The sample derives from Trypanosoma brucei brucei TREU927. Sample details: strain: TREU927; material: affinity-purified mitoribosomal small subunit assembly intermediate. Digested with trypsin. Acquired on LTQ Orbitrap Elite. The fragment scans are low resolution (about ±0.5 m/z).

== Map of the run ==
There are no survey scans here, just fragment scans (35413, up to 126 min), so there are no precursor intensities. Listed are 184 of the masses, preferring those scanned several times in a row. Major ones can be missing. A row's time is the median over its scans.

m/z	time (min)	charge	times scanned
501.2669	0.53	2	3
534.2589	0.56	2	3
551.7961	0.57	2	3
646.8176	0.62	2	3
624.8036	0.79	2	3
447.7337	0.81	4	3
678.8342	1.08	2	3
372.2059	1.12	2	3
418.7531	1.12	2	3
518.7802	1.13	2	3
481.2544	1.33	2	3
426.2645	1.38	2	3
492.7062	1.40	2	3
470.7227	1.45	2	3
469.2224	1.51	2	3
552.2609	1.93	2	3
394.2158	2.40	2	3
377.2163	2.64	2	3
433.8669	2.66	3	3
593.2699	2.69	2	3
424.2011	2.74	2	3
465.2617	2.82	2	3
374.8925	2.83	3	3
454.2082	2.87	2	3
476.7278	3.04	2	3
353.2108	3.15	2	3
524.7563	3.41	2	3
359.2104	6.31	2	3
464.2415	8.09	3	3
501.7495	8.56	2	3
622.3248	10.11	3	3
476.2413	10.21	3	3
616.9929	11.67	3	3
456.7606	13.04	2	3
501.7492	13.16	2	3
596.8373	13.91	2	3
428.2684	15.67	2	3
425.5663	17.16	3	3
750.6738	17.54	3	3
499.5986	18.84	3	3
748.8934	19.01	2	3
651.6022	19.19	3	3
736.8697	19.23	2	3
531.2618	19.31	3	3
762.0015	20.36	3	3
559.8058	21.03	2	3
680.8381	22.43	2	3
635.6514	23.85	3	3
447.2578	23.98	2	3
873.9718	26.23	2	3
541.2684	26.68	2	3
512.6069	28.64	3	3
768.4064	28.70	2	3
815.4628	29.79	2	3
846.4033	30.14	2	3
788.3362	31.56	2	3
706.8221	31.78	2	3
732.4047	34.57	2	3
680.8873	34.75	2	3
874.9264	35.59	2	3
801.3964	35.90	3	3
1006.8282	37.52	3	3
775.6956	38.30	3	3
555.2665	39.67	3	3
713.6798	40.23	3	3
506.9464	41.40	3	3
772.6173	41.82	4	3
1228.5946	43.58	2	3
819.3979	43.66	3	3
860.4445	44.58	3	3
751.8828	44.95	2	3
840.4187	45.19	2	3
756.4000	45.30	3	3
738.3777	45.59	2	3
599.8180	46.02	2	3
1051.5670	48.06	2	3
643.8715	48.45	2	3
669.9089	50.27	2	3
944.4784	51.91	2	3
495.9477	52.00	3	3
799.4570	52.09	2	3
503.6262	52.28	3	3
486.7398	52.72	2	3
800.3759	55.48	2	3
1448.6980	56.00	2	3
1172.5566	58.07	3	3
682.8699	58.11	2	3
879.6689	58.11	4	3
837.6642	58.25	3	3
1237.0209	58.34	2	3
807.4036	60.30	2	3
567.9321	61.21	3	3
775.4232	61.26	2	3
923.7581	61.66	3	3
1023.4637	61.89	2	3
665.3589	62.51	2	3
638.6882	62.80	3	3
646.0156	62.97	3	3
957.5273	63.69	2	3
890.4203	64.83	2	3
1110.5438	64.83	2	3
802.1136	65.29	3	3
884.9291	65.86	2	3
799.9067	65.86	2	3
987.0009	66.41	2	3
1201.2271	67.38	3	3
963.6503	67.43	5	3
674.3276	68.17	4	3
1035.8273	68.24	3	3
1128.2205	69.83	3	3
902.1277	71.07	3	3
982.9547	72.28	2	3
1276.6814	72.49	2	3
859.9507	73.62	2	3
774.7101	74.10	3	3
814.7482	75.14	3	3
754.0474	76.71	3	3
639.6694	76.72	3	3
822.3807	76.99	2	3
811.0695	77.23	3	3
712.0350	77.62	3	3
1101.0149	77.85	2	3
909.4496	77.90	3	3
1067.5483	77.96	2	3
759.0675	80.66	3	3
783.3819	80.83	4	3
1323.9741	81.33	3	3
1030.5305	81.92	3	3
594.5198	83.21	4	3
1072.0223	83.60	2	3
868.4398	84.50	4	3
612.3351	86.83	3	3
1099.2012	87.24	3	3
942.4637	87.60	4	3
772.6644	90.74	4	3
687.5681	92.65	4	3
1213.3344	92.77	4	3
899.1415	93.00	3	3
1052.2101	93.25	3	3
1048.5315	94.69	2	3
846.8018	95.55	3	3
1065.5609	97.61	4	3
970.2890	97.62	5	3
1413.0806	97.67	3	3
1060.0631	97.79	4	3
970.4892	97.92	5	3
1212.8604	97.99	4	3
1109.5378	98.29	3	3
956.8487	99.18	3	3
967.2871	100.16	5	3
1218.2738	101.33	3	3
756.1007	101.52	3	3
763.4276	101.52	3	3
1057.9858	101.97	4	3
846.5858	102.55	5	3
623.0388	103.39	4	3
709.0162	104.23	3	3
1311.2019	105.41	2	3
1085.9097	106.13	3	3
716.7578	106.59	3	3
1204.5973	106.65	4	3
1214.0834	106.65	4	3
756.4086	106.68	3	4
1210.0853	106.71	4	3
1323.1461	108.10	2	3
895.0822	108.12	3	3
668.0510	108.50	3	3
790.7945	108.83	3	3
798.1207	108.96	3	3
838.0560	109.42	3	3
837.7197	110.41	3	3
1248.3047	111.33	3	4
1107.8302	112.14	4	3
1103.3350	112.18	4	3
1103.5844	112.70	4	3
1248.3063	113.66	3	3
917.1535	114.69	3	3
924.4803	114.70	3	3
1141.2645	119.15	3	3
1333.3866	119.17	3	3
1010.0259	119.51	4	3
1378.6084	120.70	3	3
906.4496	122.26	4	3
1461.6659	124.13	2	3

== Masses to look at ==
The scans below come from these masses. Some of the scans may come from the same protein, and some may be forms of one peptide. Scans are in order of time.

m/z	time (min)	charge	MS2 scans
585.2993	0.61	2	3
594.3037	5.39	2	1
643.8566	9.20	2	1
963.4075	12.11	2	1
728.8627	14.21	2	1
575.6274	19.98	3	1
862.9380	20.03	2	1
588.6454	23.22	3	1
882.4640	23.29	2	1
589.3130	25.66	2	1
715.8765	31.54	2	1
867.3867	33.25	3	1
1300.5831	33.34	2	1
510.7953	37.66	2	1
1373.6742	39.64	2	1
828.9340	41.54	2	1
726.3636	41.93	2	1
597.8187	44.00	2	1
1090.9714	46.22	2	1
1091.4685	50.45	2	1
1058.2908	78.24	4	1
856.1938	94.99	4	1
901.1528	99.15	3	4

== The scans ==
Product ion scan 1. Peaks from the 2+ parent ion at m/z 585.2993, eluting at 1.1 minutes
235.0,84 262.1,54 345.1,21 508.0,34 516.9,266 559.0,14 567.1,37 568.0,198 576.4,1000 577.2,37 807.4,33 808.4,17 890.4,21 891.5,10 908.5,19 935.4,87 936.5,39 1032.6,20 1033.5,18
Ions assigned: y2 262.1; y7 807.4; y8 935.4; y9 1032.6; y9 2+ 516.9; b2 235.0; b8 908.5; y9-H2O 2+ 508.0; b3-H2O 345.1; b8-H2O 890.4; p-H2O 2+ 576.4; y7 isotope 808.4; y8 isotope 936.5
Putative peptide: HPQTLTTESR [0.99]
Source protein: Uncharacterized protein (Tb10.70.3940, Q38BP8)

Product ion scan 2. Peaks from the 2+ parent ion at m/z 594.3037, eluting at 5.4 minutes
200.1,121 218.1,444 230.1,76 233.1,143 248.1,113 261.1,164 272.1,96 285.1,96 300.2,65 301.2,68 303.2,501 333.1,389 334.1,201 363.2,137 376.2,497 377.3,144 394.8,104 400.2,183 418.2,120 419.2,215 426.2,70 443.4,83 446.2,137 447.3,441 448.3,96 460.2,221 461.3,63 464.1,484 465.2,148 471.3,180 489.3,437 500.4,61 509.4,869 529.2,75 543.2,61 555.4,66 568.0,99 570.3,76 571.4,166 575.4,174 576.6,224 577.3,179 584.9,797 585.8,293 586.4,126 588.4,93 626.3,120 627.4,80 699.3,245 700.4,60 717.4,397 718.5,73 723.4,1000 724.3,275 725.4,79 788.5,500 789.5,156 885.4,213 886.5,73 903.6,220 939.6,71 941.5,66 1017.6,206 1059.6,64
Ions assigned: y2 303.2; y3 418.2; y4 489.3; y5 588.4; y6 717.4; y7 788.5; y7 2+ 394.8; y8 903.6; y9 1017.6; y9 2+ 509.4; b3 285.1; b4 400.2; b5 471.3; b7 699.3; b9 885.4; y5-H2O 570.3; y5-NH3 571.4; y9-H2O 2+ 500.4; p-H2O 2+ 584.9; y6 isotope 718.5; y7 isotope 789.5
Putative peptide: GINDAEVADRK [0.99]
Source protein: Uncharacterized protein (Tb10.70.3940, Q38BP8)

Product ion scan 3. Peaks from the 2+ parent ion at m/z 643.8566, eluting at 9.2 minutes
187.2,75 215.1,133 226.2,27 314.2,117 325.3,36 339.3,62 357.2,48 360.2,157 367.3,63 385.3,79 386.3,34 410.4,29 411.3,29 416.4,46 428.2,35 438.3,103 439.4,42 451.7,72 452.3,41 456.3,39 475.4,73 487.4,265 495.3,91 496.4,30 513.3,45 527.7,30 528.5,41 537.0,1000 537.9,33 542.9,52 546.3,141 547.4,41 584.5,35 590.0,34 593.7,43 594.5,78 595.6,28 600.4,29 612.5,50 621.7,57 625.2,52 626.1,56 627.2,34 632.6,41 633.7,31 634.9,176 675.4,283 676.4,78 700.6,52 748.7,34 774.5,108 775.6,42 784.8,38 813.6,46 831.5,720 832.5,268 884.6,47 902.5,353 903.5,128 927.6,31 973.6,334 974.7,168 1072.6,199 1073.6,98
Ions assigned: y3 360.2; y4 475.4; y5 546.3; y6 675.4; y7 774.5; y8 831.5; y8 2+ 416.4; y9 902.5; y10 973.6; y10 2+ 487.4; y11 1072.6; y11 2+ 537.0; b2 215.1; b3 314.2; b4 385.3; b5 456.3; b6 513.3; b7 612.5; b10 927.6; y9-H2O 884.6; b4-H2O 367.3; b5-H2O 438.3; b6-H2O 495.3; b7-H2O 594.5; a2 187.2; p-H2O 2+ 634.9; b5-H2O isotope 439.4; b6-H2O isotope 496.4; y5 isotope 547.4; b7-H2O isotope 595.6; y6 isotope 676.4; y7 isotope 775.6; y8 isotope 832.5; y9 isotope 903.5; y10 isotope 974.7; y11 isotope 1073.6
Putative peptide: TIVAAGVEADGKR [0.99]
Source protein: Uncharacterized protein (Tb10.70.3940, Q38BP8)

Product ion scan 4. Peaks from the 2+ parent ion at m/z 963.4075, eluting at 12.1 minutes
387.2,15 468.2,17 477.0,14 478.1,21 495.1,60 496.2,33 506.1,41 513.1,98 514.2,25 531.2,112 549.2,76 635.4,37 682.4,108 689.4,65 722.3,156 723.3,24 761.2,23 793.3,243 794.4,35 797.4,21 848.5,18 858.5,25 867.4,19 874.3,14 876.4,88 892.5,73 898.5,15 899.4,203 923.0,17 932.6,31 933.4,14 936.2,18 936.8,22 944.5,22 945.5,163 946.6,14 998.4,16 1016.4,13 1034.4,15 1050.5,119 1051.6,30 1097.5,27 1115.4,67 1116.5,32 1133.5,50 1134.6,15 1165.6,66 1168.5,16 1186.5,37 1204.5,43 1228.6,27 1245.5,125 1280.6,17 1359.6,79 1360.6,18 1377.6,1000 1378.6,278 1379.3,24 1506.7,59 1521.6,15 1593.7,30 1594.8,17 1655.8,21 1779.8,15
Ions assigned: y5 635.4; y6 722.3; y7 793.3; y8 892.5; y10 1050.5; y11 1165.6; y13 1377.6; y13 2+ 689.4; y14 1506.7; y15 1593.7; y15 2+ 797.4; b6 549.2; b8 761.2; b9 876.4; b11 1034.4; b12 1133.5; b13 1204.5; b16 1521.6; y13-H2O 1359.6; b6-H2O 531.2; b11-H2O 1016.4; b12-H2O 1115.4; b13-H2O 1186.5; y6 isotope 723.3; y7 isotope 794.4; y10 isotope 1051.6; b12-H2O isotope 1116.5; b12 isotope 1134.6; y13 isotope 1378.6; y15 isotope 1594.8
Putative peptide: SSGTSEPDDGTVASETEEK [0.99]
Source protein: Uncharacterized protein (Tb10.70.3940, Q38BP8)

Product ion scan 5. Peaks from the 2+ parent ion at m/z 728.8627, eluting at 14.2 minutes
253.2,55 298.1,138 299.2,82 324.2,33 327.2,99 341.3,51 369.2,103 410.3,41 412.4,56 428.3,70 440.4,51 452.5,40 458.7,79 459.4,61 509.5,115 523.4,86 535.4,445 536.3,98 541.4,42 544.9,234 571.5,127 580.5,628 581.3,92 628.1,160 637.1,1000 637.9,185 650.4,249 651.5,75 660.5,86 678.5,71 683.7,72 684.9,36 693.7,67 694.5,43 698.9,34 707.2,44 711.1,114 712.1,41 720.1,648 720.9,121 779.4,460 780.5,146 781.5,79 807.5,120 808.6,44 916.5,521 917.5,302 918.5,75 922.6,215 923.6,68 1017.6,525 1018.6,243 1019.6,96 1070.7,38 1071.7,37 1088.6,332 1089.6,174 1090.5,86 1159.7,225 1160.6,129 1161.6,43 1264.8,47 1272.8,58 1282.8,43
Ions assigned: y4 535.4; y5 650.4; y6 779.4; y7 916.5; y7 2+ 458.7; y8 1017.6; y8 2+ 509.5; y9 1088.6; y9 2+ 544.9; y10 1159.7; y10 2+ 580.5; y11 1272.8; y11 2+ 637.1; b4 369.2; b5 440.4; b6 541.4; b7 678.5; b8 807.5; b9 922.6; b12 1282.8; y9-H2O 1070.7; y10-H2O 2+ 571.5; y11-H2O 2+ 628.1; b6-H2O 523.4; b7-H2O 660.5; b12-H2O 1264.8; a4 341.3; a5 412.4; p-H2O 2+ 720.1; y4 isotope 536.3; y5 isotope 651.5; y6 isotope 780.5; b8 isotope 808.6; y7 isotope 917.5; b9 isotope 923.6; y8 isotope 1018.6; y9 isotope 1089.6; y10 isotope 1160.6
Putative peptide: AIIAATHEDC(+57.02)SLR [0.99]
Source protein: Uncharacterized protein (Tb10.70.3940, Q38BP8)

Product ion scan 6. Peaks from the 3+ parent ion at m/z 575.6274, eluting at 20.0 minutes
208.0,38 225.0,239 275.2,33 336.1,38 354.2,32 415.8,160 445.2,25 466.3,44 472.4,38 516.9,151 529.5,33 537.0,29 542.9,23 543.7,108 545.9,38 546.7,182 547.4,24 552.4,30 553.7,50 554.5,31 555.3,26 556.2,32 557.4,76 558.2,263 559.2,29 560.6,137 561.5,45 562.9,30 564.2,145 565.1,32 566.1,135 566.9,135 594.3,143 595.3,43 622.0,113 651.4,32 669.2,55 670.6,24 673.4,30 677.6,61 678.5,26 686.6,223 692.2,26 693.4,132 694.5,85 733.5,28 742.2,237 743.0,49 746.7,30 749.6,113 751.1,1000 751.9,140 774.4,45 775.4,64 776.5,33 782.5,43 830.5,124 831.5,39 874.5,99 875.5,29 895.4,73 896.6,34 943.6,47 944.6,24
Ions assigned: y3 466.3; y4 594.3; y5 693.4; y6 830.5; y6 2+ 415.8; y7 943.6; y7 2+ 472.4; y10 2+ 622.0; y11 2+ 686.6; y12 2+ 751.1; y13 3+ 546.7; b2 225.0; b3 354.2; b6 669.2; b7 782.5; b8 895.4; b9 2+ 516.9; b10 2+ 566.1; y4 isotope 595.3; y6 isotope 831.5; b8 isotope 896.6; y7 isotope 944.6
Putative peptide: SHEESVILHVQQYR [0.99]
Source protein: Uncharacterized protein (Tb10.70.3940, Q38BP8)

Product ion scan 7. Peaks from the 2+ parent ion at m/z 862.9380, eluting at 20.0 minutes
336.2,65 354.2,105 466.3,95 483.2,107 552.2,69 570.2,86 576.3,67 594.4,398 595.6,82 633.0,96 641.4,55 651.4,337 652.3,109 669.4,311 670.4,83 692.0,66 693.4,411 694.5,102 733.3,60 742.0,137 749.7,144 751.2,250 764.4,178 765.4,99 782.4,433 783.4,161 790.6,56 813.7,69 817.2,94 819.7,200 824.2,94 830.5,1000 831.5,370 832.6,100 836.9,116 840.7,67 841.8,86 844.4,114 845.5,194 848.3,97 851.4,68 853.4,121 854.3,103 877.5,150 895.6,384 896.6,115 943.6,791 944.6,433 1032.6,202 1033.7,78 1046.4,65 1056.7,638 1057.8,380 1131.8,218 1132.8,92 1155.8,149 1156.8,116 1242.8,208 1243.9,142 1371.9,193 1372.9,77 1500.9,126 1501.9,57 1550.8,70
Same neutral mass as scan 6, in a different charge state and at about the same time. The peaks in common include scan 6's b7, b8, y3, y4, y5, y6, y7 and y12 2+.
Ions assigned: y3 466.3; y4 594.4; y5 693.4; y6 830.5; y7 943.6; y8 1056.7; y9 1155.8; y10 1242.8; y11 1371.9; y12 1500.9; y12 2+ 751.2; y13 2+ 819.7; b3 354.2; b4 483.2; b5 570.2; b6 669.4; b7 782.4; b8 895.6; b9 1032.6; b13 1550.8; y4-H2O 576.3; y12-H2O 2+ 742.0; b3-H2O 336.2; b5-H2O 552.2; b6-H2O 651.4; b7-H2O 764.4; b8-H2O 877.5; a6 641.4; b6-H2O isotope 652.3; b6 isotope 670.4; y5 isotope 694.5; b7-H2O isotope 765.4; b7 isotope 783.4; y6 isotope 831.5; b8 isotope 896.6; y7 isotope 944.6; b9 isotope 1033.7; y8 isotope 1057.8; y9 isotope 1156.8; y10 isotope 1243.9; y11 isotope 1372.9; y12 isotope 1501.9
Putative peptide: SHEESVILHVQQYR [0.99]
Source protein: Uncharacterized protein (Tb10.70.3940, Q38BP8)

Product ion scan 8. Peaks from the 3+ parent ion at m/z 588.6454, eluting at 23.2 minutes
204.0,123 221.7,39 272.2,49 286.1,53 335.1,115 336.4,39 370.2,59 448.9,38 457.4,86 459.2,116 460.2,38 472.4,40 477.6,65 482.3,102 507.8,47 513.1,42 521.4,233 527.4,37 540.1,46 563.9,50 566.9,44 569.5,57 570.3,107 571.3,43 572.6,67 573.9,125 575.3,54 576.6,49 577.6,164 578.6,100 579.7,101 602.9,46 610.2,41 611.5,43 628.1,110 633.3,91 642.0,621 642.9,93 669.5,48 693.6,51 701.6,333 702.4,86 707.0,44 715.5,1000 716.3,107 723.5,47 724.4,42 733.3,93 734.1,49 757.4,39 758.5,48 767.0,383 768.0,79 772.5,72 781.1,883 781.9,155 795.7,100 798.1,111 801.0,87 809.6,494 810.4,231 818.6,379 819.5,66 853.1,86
Ions assigned: y2 204.0; y3 335.1; y4 482.3; y5 610.2; y6 723.5; b7 2+ 457.4; b8 2+ 521.4; b9 2+ 577.6; b10 2+ 642.0; b11 2+ 715.5; b12 2+ 781.1; b13 2+ 809.6
Putative peptide: RREETLQQLQFMGK [0.99]
Source protein: Uncharacterized protein (Tb10.70.3940, Q38BP8)

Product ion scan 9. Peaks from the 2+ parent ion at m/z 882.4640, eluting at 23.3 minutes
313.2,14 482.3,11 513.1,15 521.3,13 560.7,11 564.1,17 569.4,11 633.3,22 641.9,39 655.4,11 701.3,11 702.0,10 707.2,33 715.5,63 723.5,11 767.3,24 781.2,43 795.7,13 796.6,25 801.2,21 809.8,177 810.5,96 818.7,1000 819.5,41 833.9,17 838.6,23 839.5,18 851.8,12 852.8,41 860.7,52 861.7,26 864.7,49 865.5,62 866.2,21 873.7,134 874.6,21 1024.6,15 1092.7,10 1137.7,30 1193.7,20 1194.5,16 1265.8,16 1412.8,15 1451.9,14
Same neutral mass as scan 8, in a different charge state and at about the same time. Shared peaks include that scan's b10 2+, b11 2+ and b13 2+.
Ions assigned: b10 2+ 641.9; b11 2+ 715.5; b13 2+ 809.8; b6-H2O 767.3; b9-NH3 1137.7; p-H2O 2+ 873.7
Putative peptide: RREETLQQLQFMGK [0.99]
Source protein: Uncharacterized protein (Tb10.70.3940, Q38BP8)

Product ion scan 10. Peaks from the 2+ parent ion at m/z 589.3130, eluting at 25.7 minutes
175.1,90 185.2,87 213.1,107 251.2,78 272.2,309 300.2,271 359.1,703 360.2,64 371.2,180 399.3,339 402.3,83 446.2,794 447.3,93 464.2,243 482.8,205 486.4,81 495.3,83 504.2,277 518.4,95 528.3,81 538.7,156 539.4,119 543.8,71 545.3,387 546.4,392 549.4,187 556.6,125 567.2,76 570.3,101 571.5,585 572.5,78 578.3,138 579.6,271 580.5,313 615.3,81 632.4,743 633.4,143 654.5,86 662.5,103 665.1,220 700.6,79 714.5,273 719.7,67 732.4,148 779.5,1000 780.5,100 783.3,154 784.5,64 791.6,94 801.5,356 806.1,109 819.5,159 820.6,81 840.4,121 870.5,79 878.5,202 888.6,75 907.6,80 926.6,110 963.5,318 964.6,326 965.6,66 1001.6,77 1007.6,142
Ions assigned: y1 175.1; y3 359.1; y4 446.2; y5 545.3; y6 632.4; y7 779.5; y8 878.5; y9 1007.6; b3 300.2; b4 399.3; b5 546.4; b7 732.4; b8 819.5; b7-H2O 714.5; b8-H2O 801.5; b9-H2O 888.6; a4 371.2; y2 or a3 272.2; b5-H2O or y5-NH3 528.3; b6-H2O or y6-NH3 615.3; p-H2O 2+ 580.5; y3 isotope 360.2; y4 isotope 447.3; y7 isotope 780.5; b8 isotope 820.6
Putative peptide: VAEVFSVSSPR [0.99]
Source protein: Uncharacterized protein (Tb10.70.3940, Q38BP8)

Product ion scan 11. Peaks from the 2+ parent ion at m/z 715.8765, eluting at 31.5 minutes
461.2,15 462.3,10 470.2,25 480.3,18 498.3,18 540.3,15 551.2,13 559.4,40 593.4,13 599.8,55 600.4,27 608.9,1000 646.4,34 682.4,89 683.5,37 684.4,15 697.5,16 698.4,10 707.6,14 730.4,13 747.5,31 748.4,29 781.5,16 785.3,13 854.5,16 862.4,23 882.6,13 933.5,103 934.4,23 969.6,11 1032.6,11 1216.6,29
Ions assigned: y5 559.4; y6 646.4; y7 747.5; y8 862.4; y9 933.5; y12 1216.6; y12 2+ 608.9; y12-H2O 2+ 599.8; b9-H2O 854.5; a5 470.2; y9 isotope 934.4
Putative peptide: TLPSVADTSPLSSR [0.99]
Source protein: Uncharacterized protein (Tb10.70.3940, Q38BP8)

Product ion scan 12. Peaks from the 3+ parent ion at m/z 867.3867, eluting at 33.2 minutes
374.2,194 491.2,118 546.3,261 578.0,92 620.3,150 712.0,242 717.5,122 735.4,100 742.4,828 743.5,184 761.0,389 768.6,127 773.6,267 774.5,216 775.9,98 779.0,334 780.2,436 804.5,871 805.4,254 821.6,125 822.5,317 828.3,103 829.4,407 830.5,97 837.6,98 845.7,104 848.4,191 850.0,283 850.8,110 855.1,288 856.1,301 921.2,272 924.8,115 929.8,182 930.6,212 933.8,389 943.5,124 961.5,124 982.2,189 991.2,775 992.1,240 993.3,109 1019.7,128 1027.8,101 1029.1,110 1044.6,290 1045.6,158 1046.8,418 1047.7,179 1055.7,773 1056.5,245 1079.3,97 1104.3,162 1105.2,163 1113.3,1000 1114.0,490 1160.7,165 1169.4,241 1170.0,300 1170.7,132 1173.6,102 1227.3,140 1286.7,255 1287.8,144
Ions assigned: y4 374.2; y6 546.3; y8 742.4; y9 829.4; y10 943.5; y11 1044.6; y14 2+ 712.0; y15 2+ 775.9; y16 2+ 804.5; y18 2+ 933.8; y19 2+ 991.2; y20 2+ 1055.7; y21 2+ 1113.3; y22 3+ 780.2; y23 2+ 1227.3; b4 491.2; b5 620.3; b6 735.4; b13 2+ 779.0; b16 2+ 929.8; y8 isotope 743.5; y9 isotope 830.5; y11 isotope 1045.6
Putative peptide: FDLDEDEEGQHIQTNSPVGDAGAR [0.99]
Source protein: Uncharacterized protein (Tb10.70.3940, Q38BP8)

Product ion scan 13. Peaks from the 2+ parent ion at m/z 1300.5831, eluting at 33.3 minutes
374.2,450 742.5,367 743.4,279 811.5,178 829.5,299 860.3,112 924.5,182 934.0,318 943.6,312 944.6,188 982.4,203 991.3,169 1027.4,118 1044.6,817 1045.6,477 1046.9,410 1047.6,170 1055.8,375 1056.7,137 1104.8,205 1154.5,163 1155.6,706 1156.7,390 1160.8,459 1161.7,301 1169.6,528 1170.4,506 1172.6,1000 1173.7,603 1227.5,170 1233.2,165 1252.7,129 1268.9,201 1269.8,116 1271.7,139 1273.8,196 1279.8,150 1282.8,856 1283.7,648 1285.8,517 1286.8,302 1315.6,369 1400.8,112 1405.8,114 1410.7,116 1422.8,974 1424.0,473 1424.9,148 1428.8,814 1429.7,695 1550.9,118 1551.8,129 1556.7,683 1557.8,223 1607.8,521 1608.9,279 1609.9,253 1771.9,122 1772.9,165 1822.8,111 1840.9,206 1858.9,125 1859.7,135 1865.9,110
The same neutral mass as scan 12, in a different charge state and at about the same time. Recurring here: that scan's y4, y8, y9, y10, y11, y19 2+, y20 2+ and y23 2+.
Ions assigned: y4 374.2; y8 742.5; y9 829.5; y10 943.6; y11 1044.6; y12 1172.6; y13 1285.8; y14 1422.8; y15 1550.9; y16 1607.8; y18 1865.9; y19 2+ 991.3; y20 2+ 1055.8; y22 2+ 1169.6; y23 2+ 1227.5; b11 1315.6; b12 1428.8; b13 1556.7; b15 1771.9; b16 1858.9; y9-H2O 811.5; y14-NH3 1405.8; y18-H2O 2+ 924.5; b12-H2O 1410.7; b16-H2O 1840.9; y10 isotope 944.6; y11 isotope 1045.6; y12 isotope 1173.7; y13 isotope 1286.8; y14 isotope 1424.0; b12 isotope 1429.7; y15 isotope 1551.8; b13 isotope 1557.8; y16 isotope 1608.9; b15 isotope 1772.9; b16 isotope 1859.7
Putative peptide: FDLDEDEEGQHIQTNSPVGDAGAR [0.99]
Source protein: Uncharacterized protein (Tb10.70.3940, Q38BP8)

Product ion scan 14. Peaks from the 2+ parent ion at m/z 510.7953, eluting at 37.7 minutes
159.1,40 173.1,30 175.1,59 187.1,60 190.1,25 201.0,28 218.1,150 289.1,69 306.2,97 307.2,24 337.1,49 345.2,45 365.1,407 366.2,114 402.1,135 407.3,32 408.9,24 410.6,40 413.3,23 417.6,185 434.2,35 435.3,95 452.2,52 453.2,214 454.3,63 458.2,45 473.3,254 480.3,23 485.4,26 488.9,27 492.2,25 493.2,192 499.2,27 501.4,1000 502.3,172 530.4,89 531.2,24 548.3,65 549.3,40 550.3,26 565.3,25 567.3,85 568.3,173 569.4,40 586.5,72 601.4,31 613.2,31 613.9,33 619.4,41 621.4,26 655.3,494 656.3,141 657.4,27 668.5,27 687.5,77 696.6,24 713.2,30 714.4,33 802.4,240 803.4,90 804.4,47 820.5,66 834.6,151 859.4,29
Ions assigned: y1 175.1; y2 289.1; y3 402.1; y4 473.3; y5 586.5; y6 687.5; y7 834.6; y7 2+ 417.6; b2 187.1; b4 435.3; b5 548.3; b6 619.4; b5-H2O 530.4; b6-H2O 601.4; b7-H2O 714.4; a2 159.1; a3 306.2; p-H2O 2+ 501.4; b5-H2O isotope 531.2
Putative peptide: SVFTIAINR [0.99]
Source protein: Uncharacterized protein (Tb10.70.3940, Q38BP8)

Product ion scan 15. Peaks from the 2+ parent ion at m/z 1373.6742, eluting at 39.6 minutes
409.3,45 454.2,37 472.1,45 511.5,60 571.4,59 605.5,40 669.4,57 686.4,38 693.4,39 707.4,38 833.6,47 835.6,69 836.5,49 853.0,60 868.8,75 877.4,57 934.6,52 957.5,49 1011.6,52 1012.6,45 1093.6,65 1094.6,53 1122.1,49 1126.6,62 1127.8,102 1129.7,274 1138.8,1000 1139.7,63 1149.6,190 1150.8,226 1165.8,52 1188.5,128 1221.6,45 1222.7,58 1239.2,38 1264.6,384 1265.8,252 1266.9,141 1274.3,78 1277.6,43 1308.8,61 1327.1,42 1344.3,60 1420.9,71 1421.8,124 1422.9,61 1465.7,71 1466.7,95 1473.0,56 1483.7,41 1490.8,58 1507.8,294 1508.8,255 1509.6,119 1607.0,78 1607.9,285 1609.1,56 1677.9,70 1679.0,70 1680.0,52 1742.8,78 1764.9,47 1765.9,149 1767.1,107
Ions assigned: y5 605.5; y7 835.6; y8 934.6; y11 1149.6; y12 1264.6; y14 1420.9; y15 1507.8; y16 1607.0; y17 1677.9; y18 1764.9; y15-NH3 1490.8; b14-H2O 1221.6; b15-H2O 1308.8; y12 isotope 1265.8; y15 isotope 1508.8; y17 isotope 1679.0
Putative peptide: EAATVPGGGEISAVSGVN(+0.98)GSAVETQQTTK [0.55]; EAATVPGGGEISAVSGVNGSAVETQQ(+0.98)TTK [0.05]; EAATVPGGGEISAVSGVNGSAVETQ(+0.98)QTTK [0.05]; anything else [0.35]
These differ only in where the modification sits.
Source protein: Uncharacterized protein (Tb10.70.3940, Q38BP8), if the peptide is right

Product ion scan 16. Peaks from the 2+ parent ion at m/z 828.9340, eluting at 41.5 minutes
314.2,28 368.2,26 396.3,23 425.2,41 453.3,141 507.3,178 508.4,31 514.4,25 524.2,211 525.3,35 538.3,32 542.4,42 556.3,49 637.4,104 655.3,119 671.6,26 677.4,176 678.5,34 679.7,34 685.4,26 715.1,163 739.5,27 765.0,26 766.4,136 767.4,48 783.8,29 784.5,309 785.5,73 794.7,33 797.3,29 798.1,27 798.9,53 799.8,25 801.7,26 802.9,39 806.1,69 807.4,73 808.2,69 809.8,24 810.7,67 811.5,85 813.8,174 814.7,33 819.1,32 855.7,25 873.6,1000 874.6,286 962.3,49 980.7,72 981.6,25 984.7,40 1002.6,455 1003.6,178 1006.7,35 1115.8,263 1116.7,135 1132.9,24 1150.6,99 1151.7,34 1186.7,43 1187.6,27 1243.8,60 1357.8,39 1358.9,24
Ions assigned: y4 507.3; y6 677.4; y8 873.6; y9 1002.6; y10 1115.8; y11 1186.7; y12 1243.8; y14 1357.8; y15 2+ 715.1; b7 542.4; b8 655.3; b9 784.5; b11 980.7; b13 1150.6; y9-H2O 984.7; b5-H2O 396.3; b6-H2O 453.3; b7-H2O 524.2; b8-H2O 637.4; b9-H2O 766.4; a7 514.4; y4 isotope 508.4; y6 isotope 678.5; b9-H2O isotope 767.4; b9 isotope 785.5; y8 isotope 874.6; b11 isotope 981.6; y9 isotope 1003.6; y10 isotope 1116.7; b13 isotope 1151.7; y11 isotope 1187.6; y14 isotope 1358.9
Putative peptide: EVAGGGALEPVGLC(+57.02)ISK [0.99]
Source protein: Uncharacterized protein (Tb10.70.3940, Q38BP8)

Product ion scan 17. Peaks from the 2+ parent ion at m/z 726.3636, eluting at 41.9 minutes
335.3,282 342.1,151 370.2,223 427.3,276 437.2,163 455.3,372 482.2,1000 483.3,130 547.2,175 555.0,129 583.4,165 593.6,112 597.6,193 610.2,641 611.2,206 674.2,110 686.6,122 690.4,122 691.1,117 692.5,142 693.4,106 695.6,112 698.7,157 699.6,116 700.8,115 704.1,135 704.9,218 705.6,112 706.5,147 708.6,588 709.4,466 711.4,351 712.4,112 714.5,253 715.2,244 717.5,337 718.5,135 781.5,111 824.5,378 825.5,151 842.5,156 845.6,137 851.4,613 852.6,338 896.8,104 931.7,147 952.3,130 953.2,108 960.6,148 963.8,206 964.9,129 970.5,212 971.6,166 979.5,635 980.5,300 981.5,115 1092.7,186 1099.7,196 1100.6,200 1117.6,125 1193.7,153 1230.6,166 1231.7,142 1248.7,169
Relative to scan 8, this peptide measures about 312.20 Da lighter. Recurring here: that scan's y3, y4 and y5.
Ions assigned: y3 335.3; y4 482.2; y5 610.2; y7 851.4; y8 979.5; y9 1092.7; y10 1193.7; b7 842.5; b8 970.5; b9 1117.6; b10 1248.7; b3-H2O 342.1; b4-H2O 455.3; b7-H2O 824.5; b10-H2O 1230.6; p-H2O 2+ 717.5; y4 isotope 483.3; y5 isotope 611.2; b7-H2O isotope 825.5; y7 isotope 852.6; b8 isotope 971.6; y8 isotope 980.5; b10-H2O isotope 1231.7
Putative peptide: EETLQQLQFMGK [0.99]
Source protein: Uncharacterized protein (Tb10.70.3940, Q38BP8)

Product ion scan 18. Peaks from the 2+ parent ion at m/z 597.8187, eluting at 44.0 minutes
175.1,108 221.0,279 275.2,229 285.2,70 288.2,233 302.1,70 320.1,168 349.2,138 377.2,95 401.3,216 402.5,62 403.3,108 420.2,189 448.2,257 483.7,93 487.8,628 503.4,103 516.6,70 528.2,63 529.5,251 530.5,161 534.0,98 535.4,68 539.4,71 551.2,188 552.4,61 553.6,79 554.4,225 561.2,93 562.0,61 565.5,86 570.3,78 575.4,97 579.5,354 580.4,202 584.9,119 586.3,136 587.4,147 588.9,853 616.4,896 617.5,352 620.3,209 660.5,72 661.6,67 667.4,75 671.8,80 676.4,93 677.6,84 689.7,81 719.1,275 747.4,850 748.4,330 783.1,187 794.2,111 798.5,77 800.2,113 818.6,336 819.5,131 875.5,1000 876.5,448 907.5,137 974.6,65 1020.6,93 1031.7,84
Ions assigned: y1 175.1; y2 288.2; y3 401.3; y4 529.5; y5 616.4; y6 747.4; y7 818.6; y8 875.5; y9 974.6; y9 2+ 487.8; y10 1031.7; y10 2+ 516.6; b2 221.0; b3 320.1; b4 377.2; b5 448.2; b6 579.5; b8 794.2; b9 907.5; b10 1020.6; b3-H2O 302.1; b6-H2O 561.2; a4 349.2; a5 420.2; a6 551.2; p-H2O 2+ 588.9; y3 isotope 402.5; y5 isotope 617.5; y6 isotope 748.4; y7 isotope 819.5; y8 isotope 876.5
Putative peptide: YGVGAMSQLLR [0.99]
Source protein: Uncharacterized protein (Tb10.70.3940, Q38BP8)

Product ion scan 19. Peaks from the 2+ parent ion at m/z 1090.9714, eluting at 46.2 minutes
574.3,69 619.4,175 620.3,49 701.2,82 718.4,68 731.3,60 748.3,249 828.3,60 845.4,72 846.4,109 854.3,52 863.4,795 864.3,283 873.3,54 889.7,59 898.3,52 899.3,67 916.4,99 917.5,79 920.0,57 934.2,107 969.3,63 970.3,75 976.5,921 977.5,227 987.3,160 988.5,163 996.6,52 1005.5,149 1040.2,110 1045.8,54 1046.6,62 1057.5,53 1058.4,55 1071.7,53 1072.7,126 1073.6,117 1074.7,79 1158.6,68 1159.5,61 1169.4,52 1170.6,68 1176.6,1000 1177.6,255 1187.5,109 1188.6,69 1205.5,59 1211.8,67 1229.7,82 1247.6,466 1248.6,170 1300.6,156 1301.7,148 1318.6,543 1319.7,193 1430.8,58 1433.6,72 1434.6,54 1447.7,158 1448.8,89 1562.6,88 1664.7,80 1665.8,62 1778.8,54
Ions assigned: y6 619.4; y7 748.3; y9 976.5; y11 1176.6; y12 1247.6; y13 1318.6; y14 1447.7; y16 1664.7; y17 1778.8; b5 574.3; b8 934.2; b9 1005.5; b11 1205.5; b13 1433.6; b14 1562.6; y7-NH3 731.3; y11-H2O 1158.6; y14-NH3 1430.8; b8-H2O 916.4; b9-H2O 987.3; b9-NH3 988.5; b11-H2O 1187.5; y8-NH3 or b7-NH3 846.4; y8 or b7 863.4; y13-H2O or b12-H2O 1300.6; y6 isotope 620.3; y9 isotope 977.5; y11 isotope 1177.6; y12 isotope 1248.6; y13 isotope 1319.7; b13 isotope 1434.6; y14 isotope 1448.8; y16 isotope 1665.8
Putative peptide: TWDNGC(+57.02)EAASILDENSDGVK [0.99]
Source protein: Uncharacterized protein (Tb10.70.3940, Q38BP8)

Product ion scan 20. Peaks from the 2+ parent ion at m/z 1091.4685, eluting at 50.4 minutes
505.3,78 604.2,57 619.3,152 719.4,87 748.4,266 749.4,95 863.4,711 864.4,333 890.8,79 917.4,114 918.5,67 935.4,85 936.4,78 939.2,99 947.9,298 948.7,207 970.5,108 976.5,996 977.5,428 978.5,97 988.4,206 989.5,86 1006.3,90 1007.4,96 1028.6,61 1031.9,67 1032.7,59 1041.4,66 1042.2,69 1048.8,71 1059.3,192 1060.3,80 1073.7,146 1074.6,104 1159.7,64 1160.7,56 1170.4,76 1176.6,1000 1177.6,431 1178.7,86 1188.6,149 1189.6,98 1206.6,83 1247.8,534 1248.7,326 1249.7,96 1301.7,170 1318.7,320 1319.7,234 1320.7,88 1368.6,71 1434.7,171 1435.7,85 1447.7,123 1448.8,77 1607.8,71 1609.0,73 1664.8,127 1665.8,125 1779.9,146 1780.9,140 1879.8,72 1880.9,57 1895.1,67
Compared with scan 19, this peptide measures about 0.99 Da heavier. Shared peaks include scan 19's y6, y7, y9, y11, y12, y13, y14 and y16.
Ions assigned: y5 505.3; y6 619.3; y7 748.4; y8 863.4; y9 976.5; y11 1176.6; y12 1247.8; y13 1318.7; y14 1447.7; y15 1607.8; y16 1664.8; y17 1779.9; y18 2+ 947.9; b8 935.4; b9 1006.3; b11 1206.6; b13 1434.7; b17 1879.8; y11-NH3 1159.7; b8-H2O 917.4; b9-H2O 988.4; b11-H2O 1188.6; y13-NH3 or b12-H2O 1301.7; y7 isotope 749.4; y9 isotope 977.5; b9-H2O isotope 989.5; y11-NH3 isotope 1160.7; y11 isotope 1177.6; b11-H2O isotope 1189.6; y12 isotope 1248.7; b13 isotope 1435.7; y14 isotope 1448.8; y16 isotope 1665.8; y17 isotope 1780.9; b17 isotope 1880.9
Putative peptide: TWDN(+0.98)GC(+57.02)EAASILDENSDGVK [0.95]
Source protein: Uncharacterized protein (Tb10.70.3940, Q38BP8)

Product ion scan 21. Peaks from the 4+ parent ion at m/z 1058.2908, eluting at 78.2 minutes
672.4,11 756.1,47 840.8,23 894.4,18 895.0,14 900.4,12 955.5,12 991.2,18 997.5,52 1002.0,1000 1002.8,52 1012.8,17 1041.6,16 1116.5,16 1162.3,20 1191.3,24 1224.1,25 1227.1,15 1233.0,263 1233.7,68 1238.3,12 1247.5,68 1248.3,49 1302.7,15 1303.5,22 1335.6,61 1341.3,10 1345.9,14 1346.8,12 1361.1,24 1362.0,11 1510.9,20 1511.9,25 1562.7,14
Ions assigned: y14 2+ 756.1; y16 2+ 840.8; y35 3+ 1233.0; b26 2+ 1361.1
Putative peptide: LNPPIPSYINPSAADGMYVLHALDGIPVASQQEVSLHMGK [0.90]
Source protein: Uncharacterized protein (Tb10.70.3940, Q38BP8)

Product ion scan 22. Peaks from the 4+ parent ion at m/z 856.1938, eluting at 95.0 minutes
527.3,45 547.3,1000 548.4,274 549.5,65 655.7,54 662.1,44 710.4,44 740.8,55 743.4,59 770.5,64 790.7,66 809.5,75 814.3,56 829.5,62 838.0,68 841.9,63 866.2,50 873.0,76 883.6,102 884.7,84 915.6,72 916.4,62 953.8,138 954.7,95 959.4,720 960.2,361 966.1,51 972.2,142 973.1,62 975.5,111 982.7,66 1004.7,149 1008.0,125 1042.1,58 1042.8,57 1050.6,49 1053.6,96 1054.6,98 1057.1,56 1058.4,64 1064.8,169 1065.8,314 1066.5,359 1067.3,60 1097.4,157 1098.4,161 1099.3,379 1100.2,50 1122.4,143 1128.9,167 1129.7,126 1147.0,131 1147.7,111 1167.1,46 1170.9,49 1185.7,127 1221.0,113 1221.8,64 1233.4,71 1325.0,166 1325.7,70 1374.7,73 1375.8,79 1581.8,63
Ions assigned: nothing assigned
Putative peptide: no reliable match

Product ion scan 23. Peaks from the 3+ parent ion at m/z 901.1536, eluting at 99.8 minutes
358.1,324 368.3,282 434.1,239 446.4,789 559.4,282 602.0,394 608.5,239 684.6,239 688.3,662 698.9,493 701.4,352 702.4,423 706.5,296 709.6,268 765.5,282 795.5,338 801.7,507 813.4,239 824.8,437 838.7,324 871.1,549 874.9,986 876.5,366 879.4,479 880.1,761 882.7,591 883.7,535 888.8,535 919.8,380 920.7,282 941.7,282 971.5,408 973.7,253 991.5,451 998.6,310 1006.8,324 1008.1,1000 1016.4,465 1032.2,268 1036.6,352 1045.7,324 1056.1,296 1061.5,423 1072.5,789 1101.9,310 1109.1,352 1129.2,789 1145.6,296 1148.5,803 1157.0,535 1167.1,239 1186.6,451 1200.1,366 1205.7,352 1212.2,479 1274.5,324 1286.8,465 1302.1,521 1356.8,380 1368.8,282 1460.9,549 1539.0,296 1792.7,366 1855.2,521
Ions assigned: nothing assigned
Putative peptide: unassigned

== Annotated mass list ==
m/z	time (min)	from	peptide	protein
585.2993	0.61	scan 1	HPQTLTTESR	Uncharacterized protein (Q38BP8)
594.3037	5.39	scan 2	GINDAEVADRK	Uncharacterized protein (Q38BP8)
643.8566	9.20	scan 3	TIVAAGVEADGKR	Uncharacterized protein (Q38BP8)
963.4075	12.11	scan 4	SSGTSEPDDGTVASETEEK	Uncharacterized protein (Q38BP8)
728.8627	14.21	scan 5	AIIAATHEDC(+57.02)SLR	Uncharacterized protein (Q38BP8)
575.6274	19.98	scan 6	SHEESVILHVQQYR	Uncharacterized protein (Q38BP8)
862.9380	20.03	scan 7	SHEESVILHVQQYR	Uncharacterized protein (Q38BP8)
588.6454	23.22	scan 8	RREETLQQLQFMGK	Uncharacterized protein (Q38BP8)
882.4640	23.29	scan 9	RREETLQQLQFMGK	Uncharacterized protein (Q38BP8)
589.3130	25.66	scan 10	VAEVFSVSSPR	Uncharacterized protein (Q38BP8)
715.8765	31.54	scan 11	TLPSVADTSPLSSR	Uncharacterized protein (Q38BP8)
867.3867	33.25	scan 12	FDLDEDEEGQHIQTNSPVGDAGAR	Uncharacterized protein (Q38BP8)
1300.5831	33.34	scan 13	FDLDEDEEGQHIQTNSPVGDAGAR	Uncharacterized protein (Q38BP8)
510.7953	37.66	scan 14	SVFTIAINR	Uncharacterized protein (Q38BP8)
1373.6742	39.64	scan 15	EAATVPGGGEISAVSGVN(+0.98)GSAVETQQTTK (uncertain)	Uncharacterized protein (Q38BP8), if the peptide is right
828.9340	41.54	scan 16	EVAGGGALEPVGLC(+57.02)ISK	Uncharacterized protein (Q38BP8)
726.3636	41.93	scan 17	EETLQQLQFMGK	Uncharacterized protein (Q38BP8)
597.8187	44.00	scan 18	YGVGAMSQLLR	Uncharacterized protein (Q38BP8)
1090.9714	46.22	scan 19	TWDNGC(+57.02)EAASILDENSDGVK	Uncharacterized protein (Q38BP8)
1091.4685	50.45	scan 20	TWDN(+0.98)GC(+57.02)EAASILDENSDGVK	Uncharacterized protein (Q38BP8)
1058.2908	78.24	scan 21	LNPPIPSYINPSAADGMYVLHALDGIPVASQQEVSLHMGK	Uncharacterized protein (Q38BP8)
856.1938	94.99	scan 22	not assigned	-
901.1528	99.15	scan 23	not assigned	-

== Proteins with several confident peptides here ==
- Scans 1, 2, 3, 4, 5, 6, 7, 8, 9, 10, 11, 12, 13, 14, 16, 17, 18, 19, 20 and 21: 16 peptides of Uncharacterized protein (Tb10.70.3940, Q38BP8). These scans cover residues 910-920, 989-1016, 1159-1178, 1182-1202, 1225-1235, 1334-1373, 1419-1431, 1478-1486, 1543-1561, 1600-1613, 1625-1641, 1657-1669 and 1692-1715 of its 1802 residues. Scan 15 may belong here too.